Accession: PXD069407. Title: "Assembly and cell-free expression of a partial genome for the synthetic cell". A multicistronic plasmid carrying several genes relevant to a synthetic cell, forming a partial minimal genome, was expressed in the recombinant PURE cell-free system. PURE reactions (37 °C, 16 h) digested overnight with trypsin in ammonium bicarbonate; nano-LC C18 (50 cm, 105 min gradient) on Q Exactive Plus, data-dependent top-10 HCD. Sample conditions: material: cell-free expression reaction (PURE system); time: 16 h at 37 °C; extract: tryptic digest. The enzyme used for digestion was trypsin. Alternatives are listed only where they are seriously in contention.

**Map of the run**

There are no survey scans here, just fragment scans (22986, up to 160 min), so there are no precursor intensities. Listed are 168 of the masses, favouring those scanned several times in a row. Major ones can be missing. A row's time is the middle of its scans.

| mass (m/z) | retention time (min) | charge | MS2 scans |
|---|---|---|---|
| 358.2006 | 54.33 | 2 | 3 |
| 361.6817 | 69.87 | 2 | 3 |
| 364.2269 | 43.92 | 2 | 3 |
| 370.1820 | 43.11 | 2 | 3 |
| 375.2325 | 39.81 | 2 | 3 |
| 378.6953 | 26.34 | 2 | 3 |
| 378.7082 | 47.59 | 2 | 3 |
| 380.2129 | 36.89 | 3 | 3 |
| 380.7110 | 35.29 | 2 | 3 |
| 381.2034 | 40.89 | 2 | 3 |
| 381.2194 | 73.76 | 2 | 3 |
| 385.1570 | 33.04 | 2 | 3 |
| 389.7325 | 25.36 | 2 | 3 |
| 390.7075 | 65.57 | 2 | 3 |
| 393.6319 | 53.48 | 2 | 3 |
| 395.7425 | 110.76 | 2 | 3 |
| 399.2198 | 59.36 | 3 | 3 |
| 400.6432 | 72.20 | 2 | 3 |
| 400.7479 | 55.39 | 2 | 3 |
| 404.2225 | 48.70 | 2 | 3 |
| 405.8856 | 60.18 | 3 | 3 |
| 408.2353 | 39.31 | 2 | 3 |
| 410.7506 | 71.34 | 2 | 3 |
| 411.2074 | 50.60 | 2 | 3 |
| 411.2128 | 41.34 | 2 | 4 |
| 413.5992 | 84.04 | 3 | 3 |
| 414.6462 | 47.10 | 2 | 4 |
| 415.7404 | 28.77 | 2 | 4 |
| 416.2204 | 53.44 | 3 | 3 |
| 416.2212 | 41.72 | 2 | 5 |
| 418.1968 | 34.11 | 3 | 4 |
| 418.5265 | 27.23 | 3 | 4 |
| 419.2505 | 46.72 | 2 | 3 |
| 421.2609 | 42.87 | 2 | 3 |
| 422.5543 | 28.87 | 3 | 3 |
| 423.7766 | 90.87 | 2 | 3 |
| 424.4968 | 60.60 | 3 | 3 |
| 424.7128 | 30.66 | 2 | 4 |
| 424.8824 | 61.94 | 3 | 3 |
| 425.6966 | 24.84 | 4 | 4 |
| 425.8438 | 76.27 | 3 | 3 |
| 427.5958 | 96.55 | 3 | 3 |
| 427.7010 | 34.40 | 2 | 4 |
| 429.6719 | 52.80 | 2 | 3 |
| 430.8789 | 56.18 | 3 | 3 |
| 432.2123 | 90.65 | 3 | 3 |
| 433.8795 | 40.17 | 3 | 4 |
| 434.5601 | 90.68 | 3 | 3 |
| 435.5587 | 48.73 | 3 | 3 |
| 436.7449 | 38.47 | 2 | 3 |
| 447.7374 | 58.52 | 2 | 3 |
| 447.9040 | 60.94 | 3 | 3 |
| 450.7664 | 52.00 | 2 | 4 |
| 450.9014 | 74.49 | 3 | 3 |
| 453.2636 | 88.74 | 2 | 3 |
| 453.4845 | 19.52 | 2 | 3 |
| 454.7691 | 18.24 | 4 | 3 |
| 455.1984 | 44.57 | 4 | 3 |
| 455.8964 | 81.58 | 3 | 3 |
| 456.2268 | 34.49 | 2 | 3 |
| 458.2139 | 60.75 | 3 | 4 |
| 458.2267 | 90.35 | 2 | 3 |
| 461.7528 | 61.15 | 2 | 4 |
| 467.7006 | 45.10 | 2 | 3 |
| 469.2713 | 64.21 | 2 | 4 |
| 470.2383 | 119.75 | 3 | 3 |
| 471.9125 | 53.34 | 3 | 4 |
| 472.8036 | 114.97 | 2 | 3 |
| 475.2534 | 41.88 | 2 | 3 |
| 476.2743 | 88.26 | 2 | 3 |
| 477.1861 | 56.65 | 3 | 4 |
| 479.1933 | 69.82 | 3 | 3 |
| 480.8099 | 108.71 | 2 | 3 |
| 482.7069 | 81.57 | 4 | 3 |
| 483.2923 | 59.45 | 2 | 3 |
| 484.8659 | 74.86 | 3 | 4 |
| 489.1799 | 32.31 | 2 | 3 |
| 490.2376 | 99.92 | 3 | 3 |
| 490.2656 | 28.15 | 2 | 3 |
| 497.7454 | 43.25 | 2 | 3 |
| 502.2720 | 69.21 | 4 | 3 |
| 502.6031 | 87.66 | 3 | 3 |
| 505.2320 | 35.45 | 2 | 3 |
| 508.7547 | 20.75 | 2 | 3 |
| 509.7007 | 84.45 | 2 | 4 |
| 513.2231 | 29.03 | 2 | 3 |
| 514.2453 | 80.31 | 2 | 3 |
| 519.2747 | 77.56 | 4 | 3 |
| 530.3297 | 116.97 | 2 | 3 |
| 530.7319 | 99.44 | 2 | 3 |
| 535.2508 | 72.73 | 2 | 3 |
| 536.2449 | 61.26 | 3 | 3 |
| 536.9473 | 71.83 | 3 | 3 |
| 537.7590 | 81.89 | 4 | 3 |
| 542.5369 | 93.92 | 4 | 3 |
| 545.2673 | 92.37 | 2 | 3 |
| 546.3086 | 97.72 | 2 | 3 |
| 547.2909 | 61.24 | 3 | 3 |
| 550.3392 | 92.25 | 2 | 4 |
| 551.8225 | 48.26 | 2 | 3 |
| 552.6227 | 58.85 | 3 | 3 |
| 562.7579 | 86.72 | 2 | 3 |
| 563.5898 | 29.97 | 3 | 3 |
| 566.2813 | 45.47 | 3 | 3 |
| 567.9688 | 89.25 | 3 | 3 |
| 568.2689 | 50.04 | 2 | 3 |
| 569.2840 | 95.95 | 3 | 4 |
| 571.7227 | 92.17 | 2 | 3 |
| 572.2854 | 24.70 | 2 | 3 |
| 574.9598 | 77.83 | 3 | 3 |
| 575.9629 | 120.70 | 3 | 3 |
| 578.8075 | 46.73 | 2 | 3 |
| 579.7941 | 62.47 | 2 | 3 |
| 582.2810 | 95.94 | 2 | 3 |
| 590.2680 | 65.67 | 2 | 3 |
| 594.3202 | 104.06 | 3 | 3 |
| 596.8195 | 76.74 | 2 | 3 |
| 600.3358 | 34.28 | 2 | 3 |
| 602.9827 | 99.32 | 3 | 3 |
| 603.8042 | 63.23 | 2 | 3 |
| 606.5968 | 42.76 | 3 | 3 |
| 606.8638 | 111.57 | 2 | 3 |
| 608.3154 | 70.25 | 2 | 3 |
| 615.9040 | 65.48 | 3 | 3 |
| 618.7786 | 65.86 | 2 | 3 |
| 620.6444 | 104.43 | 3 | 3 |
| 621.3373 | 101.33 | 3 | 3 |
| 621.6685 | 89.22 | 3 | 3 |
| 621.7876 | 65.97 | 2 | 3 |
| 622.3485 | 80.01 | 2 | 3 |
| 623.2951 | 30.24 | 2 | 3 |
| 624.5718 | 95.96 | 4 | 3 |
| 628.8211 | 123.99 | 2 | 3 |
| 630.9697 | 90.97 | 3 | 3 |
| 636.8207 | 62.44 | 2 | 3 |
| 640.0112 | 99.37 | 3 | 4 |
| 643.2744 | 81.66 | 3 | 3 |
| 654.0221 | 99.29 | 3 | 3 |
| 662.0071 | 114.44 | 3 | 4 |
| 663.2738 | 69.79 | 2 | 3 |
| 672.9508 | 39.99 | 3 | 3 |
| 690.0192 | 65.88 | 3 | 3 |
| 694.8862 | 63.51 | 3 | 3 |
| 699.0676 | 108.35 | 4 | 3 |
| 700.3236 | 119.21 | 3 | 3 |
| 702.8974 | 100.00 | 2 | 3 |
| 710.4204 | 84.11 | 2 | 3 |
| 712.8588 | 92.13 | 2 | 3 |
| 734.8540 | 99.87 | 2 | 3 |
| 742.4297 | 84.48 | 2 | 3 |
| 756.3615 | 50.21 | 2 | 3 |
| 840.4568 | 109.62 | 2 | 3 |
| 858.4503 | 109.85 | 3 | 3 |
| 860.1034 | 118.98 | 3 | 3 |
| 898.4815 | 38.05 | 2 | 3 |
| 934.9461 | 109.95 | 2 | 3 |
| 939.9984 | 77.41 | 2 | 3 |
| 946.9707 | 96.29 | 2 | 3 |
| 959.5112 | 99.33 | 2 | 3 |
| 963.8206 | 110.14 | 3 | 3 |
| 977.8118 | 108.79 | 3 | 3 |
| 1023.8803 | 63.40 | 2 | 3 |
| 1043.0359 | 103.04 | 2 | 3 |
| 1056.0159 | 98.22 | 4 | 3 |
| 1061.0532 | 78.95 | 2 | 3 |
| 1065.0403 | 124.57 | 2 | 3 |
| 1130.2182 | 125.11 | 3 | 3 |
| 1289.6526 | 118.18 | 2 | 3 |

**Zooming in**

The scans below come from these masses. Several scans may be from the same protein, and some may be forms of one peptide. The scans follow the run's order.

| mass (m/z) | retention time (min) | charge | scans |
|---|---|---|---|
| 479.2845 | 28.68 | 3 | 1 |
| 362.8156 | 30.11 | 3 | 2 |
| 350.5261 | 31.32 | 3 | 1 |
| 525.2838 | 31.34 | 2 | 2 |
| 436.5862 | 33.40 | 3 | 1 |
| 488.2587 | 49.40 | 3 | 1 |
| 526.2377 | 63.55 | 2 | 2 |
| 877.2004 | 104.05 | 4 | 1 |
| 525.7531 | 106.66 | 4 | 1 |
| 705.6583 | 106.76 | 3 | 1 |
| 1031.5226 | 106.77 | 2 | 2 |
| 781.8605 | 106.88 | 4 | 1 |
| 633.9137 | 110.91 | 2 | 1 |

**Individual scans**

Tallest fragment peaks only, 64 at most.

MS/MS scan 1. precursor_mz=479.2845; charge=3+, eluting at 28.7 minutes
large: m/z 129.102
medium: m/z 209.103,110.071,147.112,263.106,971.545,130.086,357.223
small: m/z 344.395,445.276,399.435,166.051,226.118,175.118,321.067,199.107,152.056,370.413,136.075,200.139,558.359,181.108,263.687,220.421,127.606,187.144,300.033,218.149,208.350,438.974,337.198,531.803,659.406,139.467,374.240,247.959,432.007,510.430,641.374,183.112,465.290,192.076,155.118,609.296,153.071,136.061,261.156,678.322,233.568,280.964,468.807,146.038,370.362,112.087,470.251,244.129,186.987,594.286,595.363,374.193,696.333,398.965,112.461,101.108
Marked peaks:
147.112: y1
261.156: y2
374.240: y3
445.276: y4
558.359: y5
659.406: y6
971.545: y10
200.139: b2
337.198: b3
465.290: b4
531.803: b11²⁺
129.102: y1-H2O
130.086: y1-NH3
244.129: y2-NH3
183.112: b2-NH3
101.108: a1
110.071: imm. H
Peptide: KAHKPGSATIALNK (confident, 99%)
From: SsrA-binding protein (smpB, P0A834, Escherichia coli)

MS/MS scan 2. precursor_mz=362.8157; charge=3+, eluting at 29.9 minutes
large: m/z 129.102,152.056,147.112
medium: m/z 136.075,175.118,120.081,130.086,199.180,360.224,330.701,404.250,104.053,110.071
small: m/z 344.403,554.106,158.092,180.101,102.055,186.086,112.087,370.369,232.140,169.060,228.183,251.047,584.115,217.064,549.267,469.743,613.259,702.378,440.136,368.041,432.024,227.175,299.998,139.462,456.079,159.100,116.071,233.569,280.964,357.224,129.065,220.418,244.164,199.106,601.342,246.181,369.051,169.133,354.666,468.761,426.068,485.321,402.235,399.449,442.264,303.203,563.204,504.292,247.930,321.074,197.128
Marked peaks:
147.112: y1
246.181: y2
303.203: y3
404.250: y4
186.086: b2
368.041: b3
584.115: b5
129.102: y1-H2O
130.086: y1-NH3
169.060: b2-NH3
158.092: a2
102.055: imm. E
Peptide: GQESEVTGVK with an iron(III) ion in place of three protons (+52.911 Da) (unlocalised) (probable, 90%)
From: Elongation factor G (fusA, P0A6N0, Escherichia coli)

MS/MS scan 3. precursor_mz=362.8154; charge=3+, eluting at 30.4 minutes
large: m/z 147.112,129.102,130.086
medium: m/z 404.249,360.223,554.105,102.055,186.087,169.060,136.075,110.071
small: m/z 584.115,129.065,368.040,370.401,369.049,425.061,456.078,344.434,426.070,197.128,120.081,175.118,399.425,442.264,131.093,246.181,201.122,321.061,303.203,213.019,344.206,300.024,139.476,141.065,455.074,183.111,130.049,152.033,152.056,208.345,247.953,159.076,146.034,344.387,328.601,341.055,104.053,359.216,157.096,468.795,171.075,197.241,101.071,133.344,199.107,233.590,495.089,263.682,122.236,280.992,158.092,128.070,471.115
Same precursor as scan 2. Shared peaks include that scan's b2, b3, b5, y1, y2, y3 and y4.
Marked peaks:
147.112: y1
246.181: y2
303.203: y3
404.249: y4
186.087: b2
368.040: b3
455.074: b4
584.115: b5
129.102: y1-H2O
130.086: y1-NH3
169.060: b2-NH3
158.092: a2
101.071: imm. Q
102.055: imm. E
Peptide: GQESEVTGVK, carrying an iron(III) ion in place of three protons (+52.911 Da) at an undetermined site (probable, 90%)
From: Elongation factor G (fusA, P0A6N0, Escherichia coli)

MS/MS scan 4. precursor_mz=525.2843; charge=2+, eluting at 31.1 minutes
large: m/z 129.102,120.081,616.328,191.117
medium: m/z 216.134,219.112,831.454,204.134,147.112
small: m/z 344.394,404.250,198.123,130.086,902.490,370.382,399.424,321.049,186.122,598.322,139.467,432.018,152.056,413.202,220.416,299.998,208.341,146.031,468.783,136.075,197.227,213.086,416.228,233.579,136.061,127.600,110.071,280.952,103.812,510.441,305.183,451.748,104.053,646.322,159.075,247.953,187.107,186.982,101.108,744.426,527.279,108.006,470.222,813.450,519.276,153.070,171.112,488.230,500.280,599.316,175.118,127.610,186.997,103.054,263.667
Marked peaks:
147.112: y1
204.134: y2
305.183: y3
404.250: y4
519.276: y5
616.328: y6
744.426: y7
831.454: y8
416.228: y8²⁺
902.490: y9
451.748: y9²⁺
219.112: b2
646.322: b6
129.102: y1-H2O
130.086: y1-NH3
186.122: y2-H2O
187.107: y2-NH3
598.322: y6-H2O
813.450: y8-H2O
191.117: a2
159.075: AS internal
198.123: SK-H2O internal
213.086: PD internal
216.134: SK internal
413.202: PDVT internal
470.222: PDVTG internal
101.108: imm. K
120.081: imm. F
Peptide: FASKPDVTGK (likely, 75%)

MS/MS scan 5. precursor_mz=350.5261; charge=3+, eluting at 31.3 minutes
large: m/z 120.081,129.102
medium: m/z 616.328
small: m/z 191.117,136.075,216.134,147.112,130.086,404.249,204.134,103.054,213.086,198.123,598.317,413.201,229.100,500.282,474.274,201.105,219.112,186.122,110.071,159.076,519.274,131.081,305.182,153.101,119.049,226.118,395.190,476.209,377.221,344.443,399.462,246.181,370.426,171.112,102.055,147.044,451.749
Marked peaks:
147.112: y1
204.134: y2
305.182: y3
404.249: y4
519.274: y5
616.328: y6
451.749: y9²⁺
219.112: b2
129.102: y1-H2O
130.086: y1-NH3
186.122: y2-H2O
598.317: y6-H2O
191.117: a2
131.081: AS-CO internal
159.076: AS internal
198.123: SK-H2O internal
213.086: PD internal
216.134: SK internal
413.201: PDVT internal
120.081: imm. F
Peptide: FASKPDVTGK (likely, 75%)

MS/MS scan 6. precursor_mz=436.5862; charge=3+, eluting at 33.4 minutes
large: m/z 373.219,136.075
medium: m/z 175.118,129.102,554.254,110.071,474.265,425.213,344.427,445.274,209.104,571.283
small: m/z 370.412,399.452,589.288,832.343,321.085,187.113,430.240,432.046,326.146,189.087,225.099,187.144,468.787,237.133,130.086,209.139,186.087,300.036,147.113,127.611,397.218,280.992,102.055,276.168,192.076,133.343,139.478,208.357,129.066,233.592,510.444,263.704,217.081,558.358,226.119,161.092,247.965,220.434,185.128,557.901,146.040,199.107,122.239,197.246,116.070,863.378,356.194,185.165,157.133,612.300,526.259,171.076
Compared with scan 1, this peptide measures about 128.09 Da lighter. Recurring here: that scan's y1, y4 and y5. Moved by the same mass: scan 1's b3 to 209.104 (b2 here).
Marked peaks:
147.113: y1
445.274: y4
558.358: y5
209.104: b2
129.102: y1-H2O
130.086: y1-NH3
237.133: b5-H2O²⁺
110.071: imm. H
Peptide: AHKPGSATIALNK (probable, 90%)
From: SsrA-binding protein (smpB, P0A834, Escherichia coli)

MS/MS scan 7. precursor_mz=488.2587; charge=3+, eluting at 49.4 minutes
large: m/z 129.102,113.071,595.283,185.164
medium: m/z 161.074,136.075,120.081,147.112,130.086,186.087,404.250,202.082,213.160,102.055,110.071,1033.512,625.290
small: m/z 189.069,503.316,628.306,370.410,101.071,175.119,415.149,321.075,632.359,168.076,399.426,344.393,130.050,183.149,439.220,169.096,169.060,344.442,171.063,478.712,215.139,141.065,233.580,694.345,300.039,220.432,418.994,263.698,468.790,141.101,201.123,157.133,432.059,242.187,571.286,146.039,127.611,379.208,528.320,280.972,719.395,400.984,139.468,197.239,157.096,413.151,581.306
Marked peaks:
147.112: y1
404.250: y4
503.316: y5
632.359: y6
719.395: y7
1033.512: y10
581.306: y11²⁺
189.069: b2
129.102: y1-H2O
130.086: y1-NH3
161.074: a2
101.071: imm. Q
102.055: imm. E
Peptide: GMLKGQESEVTGVK (confident, 99%)
From: Elongation factor G (fusA, P0A6N0, Escherichia coli)

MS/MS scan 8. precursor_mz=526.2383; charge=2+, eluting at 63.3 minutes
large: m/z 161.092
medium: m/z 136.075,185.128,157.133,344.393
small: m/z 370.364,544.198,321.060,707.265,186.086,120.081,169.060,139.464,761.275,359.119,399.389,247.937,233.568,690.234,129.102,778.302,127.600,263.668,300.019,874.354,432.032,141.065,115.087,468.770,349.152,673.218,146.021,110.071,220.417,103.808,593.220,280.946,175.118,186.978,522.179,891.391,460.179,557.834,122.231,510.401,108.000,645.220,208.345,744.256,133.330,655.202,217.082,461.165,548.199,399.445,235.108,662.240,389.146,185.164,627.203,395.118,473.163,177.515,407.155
Marked peaks:
161.092: y2
186.086: b2
544.198: b5
707.265: b6
778.302: b7
891.391: b8
169.060: b2-NH3
690.234: b6-NH3
761.275: b7-NH3
874.354: b8-NH3
157.133: AL-CO internal
185.128: AL internal
235.108: YA internal
349.152: NYA internal
359.119: NDE internal
389.146: ENY-H2O internal
407.155: ENY internal
473.163: NDEN internal
136.075: imm. Y
Peptide: ANDENYALAA (confident, 98%)
From: TmRNA tag peptide (C3UPD2, Escherichia coli)

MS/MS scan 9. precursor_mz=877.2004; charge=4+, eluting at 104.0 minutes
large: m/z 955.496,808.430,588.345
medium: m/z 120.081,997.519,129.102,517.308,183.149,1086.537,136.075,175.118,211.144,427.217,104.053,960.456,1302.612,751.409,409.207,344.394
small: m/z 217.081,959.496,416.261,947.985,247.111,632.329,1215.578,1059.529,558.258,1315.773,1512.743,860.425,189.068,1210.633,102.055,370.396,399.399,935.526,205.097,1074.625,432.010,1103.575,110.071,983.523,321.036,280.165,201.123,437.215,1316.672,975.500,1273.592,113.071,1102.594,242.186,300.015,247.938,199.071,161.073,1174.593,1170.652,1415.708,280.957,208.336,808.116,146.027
Marked peaks:
175.118: y1
416.261: y3
517.308: y4
588.345: y5
751.409: y6
808.430: y7
955.496: y8
1086.537: y9
1215.578: y10
1302.612: y11
1415.708: y12
1512.743: y13
189.068: b2
947.985: b18²⁺
632.329: b18³⁺
997.519: b19²⁺
1102.594: b21²⁺
1210.633: b23²⁺
161.073: a2
183.149: PL-CO internal
199.071: ES-H2O internal
201.123: VT internal
205.097: FG internal
211.144: PL internal
217.081: ES internal
242.186: LK internal
427.217: PLSE internal
437.215: HAEV internal
558.258: PLSEM internal
102.055: imm. E
104.053: imm. M
110.071: imm. H
120.081: imm. F
136.075: imm. Y
Peptide: GMLKGQESEVTGVKIHAEVPLSEMFGYATQLR (confident, 99%)
From: Elongation factor G (fusA, P0A6N0, Escherichia coli)

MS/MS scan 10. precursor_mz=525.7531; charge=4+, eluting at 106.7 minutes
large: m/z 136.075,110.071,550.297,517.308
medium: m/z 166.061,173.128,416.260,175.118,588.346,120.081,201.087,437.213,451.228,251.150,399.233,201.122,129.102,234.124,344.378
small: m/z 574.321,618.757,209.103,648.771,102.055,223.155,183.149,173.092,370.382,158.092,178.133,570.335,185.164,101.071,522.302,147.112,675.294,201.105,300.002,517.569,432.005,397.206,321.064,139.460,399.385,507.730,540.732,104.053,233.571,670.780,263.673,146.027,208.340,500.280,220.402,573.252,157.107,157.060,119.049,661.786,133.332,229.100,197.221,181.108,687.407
Compared with scan 9, this peptide measures about 1405.79 Da lighter. Shared peaks include that scan's y1, y3, y4 and y5. Shifted by that mass, divided by the ion's charge: that scan's b23²⁺ to 507.730 (b9²⁺ here).
Marked peaks:
175.118: y1
416.260: y3
517.308: y4
588.346: y5
670.780: y11²⁺
251.150: b2
451.228: b4
550.297: b5
507.730: b9²⁺
573.252: b10²⁺
675.294: b12²⁺
157.107: y1-H2O
158.092: y1-NH3
399.233: y3-NH3
500.280: y4-NH3
570.335: y5-H2O
618.757: y10-NH3²⁺
223.155: a2
522.302: a5
173.092: AT internal
173.128: LS-CO internal
181.108: HA-CO internal
201.087: AE internal
201.122: LS internal
209.103: HA internal
397.206: AEVP internal
437.213: HAEV internal
101.071: imm. Q
102.055: imm. E
104.053: imm. M
110.071: imm. H
120.081: imm. F
136.075: imm. Y
Peptide: IHAEVPLSEMFGYATQLR with a calcium ion in place of two protons (+37.947 Da); the site is not settled (probable, 90%)
From: Elongation factor G (fusA, P0A6N0, Escherichia coli)

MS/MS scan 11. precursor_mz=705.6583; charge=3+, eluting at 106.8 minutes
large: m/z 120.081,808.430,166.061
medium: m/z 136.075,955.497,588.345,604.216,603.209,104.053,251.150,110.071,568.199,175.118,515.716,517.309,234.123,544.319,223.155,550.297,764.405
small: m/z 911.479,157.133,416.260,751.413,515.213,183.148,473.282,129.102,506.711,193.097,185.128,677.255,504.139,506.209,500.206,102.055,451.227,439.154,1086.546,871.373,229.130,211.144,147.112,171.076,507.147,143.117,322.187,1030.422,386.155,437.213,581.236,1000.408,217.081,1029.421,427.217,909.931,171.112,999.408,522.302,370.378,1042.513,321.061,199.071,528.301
Relative to scan 10, this peptide measures about 14.97 Da heavier. Recurring here: scan 10's b2, y1, y3, y4 and y5. Moved by the same mass, divided by the ion's charge: that scan's b9²⁺ to 515.213.
Marked peaks:
175.118: y1
416.260: y3
517.309: y4
588.345: y5
751.413: y6
808.430: y7
955.497: y8
1086.546: y9
251.150: b2
322.187: b3
504.139: b4
603.209: b5
1029.421: b9
515.213: b9²⁺
506.209: b9-H2O²⁺
223.155: a2
183.148: PL-CO internal
199.071: SE-H2O internal
211.144: PL internal
217.081: SE internal
427.217: PLSE internal
102.055: imm. E
104.053: imm. M
110.071: imm. H
120.081: imm. F
136.075: imm. Y
506.711: b9-H2O²⁺ M+1
1030.422: b9 M+1
Peptide: IHAEVPLSEMFGYATQLR with an iron(III) ion in place of three protons (+52.911 Da) (unlocalised) (probable, 90%)
From: Elongation factor G (fusA, P0A6N0, Escherichia coli)

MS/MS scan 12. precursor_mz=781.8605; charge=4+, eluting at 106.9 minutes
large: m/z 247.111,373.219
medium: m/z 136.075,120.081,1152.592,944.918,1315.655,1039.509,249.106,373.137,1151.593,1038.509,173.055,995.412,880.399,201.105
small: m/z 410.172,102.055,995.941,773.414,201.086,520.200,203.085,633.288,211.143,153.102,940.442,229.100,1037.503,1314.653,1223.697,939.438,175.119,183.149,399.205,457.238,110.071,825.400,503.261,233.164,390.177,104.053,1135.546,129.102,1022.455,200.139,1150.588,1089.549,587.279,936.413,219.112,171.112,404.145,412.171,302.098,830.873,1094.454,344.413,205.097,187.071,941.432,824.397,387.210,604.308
Marked peaks:
175.119: y1
373.219: y3
1094.454: y7
830.873: y13²⁺
944.918: y15²⁺
173.055: b2
302.098: b3
373.137: b4
520.200: b5
633.288: b6
1022.455: b10
1135.546: b11
936.413: y15-NH3²⁺
390.177: FGAN internal
399.205: PMAV internal
102.055: imm. E
104.053: imm. M
110.071: imm. H
120.081: imm. F
Peptide: DGEAFLFGANITPMAVASTHVVC[Glutathione]DPTR (probable, 85%)
From: SsrA-binding protein (smpB, P0A834, Escherichia coli)

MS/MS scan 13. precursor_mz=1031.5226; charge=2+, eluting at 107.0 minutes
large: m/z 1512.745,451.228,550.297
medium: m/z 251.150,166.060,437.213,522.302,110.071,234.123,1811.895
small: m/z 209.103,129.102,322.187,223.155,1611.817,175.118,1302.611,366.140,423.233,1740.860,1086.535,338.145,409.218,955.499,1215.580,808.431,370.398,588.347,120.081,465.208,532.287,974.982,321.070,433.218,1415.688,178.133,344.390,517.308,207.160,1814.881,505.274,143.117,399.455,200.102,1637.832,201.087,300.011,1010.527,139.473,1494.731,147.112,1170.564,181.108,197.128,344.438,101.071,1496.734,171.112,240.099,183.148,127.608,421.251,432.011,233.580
Relative to scan 10, the neutral mass is about 37.95 Da lighter. The peaks in common include scan 10's b2, b4, b5, y1, y4 and y5.
Marked peaks:
175.118: y1
517.308: y4
588.347: y5
808.431: y7
955.499: y8
1086.535: y9
1215.580: y10
1302.611: y11
1415.688: y12
1512.745: y13
1611.817: y14
1740.860: y15
1811.895: y16
974.982: y17²⁺
251.150: b2
322.187: b3
451.228: b4
550.297: b5
1494.731: y13-H2O
433.218: b4-H2O
532.287: b5-H2O
223.155: a2
423.233: a4
522.302: a5
181.108: HA-CO internal
197.128: VP internal
201.087: AE internal
209.103: HA internal
338.145: HAE internal
437.213: HAEV internal
101.071: imm. Q
110.071: imm. H
120.081: imm. F
Peptide: IHAEVPLSEMFGYATQLR (confident, 99%)
From: Elongation factor G (fusA, P0A6N0, Escherichia coli)

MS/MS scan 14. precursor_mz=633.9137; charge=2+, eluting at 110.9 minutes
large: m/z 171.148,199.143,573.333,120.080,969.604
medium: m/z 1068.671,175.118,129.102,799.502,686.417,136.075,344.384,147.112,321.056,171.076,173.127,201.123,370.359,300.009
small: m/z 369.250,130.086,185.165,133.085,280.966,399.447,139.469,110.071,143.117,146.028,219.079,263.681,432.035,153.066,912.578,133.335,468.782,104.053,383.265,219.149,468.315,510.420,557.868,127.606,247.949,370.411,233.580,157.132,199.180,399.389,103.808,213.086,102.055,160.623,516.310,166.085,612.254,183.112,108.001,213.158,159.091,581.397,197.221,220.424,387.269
Marked peaks:
175.118: y1
387.269: y3
516.310: y4
573.333: y5
686.417: y6
799.502: y7
912.578: y8
969.604: y9
1068.671: y10
199.143: b2
468.315: b5
581.397: b6
171.148: a2
185.165: VI-CO internal
213.158: VI internal
369.250: VVGL internal
383.265: VGLL internal
102.055: imm. E
Peptide: VVVGLLLGEVIR (confident, 99%)
From: Trigger factor (tig, P0A851, Escherichia coli)

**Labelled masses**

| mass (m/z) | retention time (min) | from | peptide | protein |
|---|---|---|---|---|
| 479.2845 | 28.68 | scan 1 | KAHKPGSATIALNK | smpB |
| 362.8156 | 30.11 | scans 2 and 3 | GQESEVTGVK + an iron(III) ion in place of three protons (+52.911 Da) (site open) | fusA |
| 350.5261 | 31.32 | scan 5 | FASKPDVTGK (uncertain) | - |
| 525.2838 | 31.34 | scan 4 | FASKPDVTGK (uncertain) | - |
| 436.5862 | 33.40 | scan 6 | AHKPGSATIALNK | smpB |
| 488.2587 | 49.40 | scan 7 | GMLKGQESEVTGVK | fusA |
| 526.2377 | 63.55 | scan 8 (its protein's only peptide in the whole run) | ANDENYALAA | TmRNA tag peptide (C3UPD2) (rests on one peptide) |
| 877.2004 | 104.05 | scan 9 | GMLKGQESEVTGVKIHAEVPLSEMFGYATQLR | fusA |
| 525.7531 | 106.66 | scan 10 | IHAEVPLSEMFGYATQLR and a calcium ion in place of two protons (+37.947 Da), position not fixed by the fragments | fusA |
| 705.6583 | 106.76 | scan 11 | IHAEVPLSEMFGYATQLR and an iron(III) ion in place of three protons (+52.911 Da), position not fixed by the fragments | fusA |
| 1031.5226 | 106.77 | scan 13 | IHAEVPLSEMFGYATQLR | fusA |
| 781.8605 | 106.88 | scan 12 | DGEAFLFGANITPMAVASTHVVC[Glutathione]DPTR | smpB |
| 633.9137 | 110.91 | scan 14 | VVVGLLLGEVIR | tig |

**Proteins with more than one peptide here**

- Scans 1, 6 and 12: 3 peptides of SsrA-binding protein (smpB, P0A834, Escherichia coli). These scans cover residues 5-18 and 60-86 of its 160 residues.
- Scans 2, 3, 7, 9, 10, 11 and 13: 4 peptides of Elongation factor G (fusA, P0A6N0, Escherichia coli). These scans cover residues 640-671 of its 704 residues.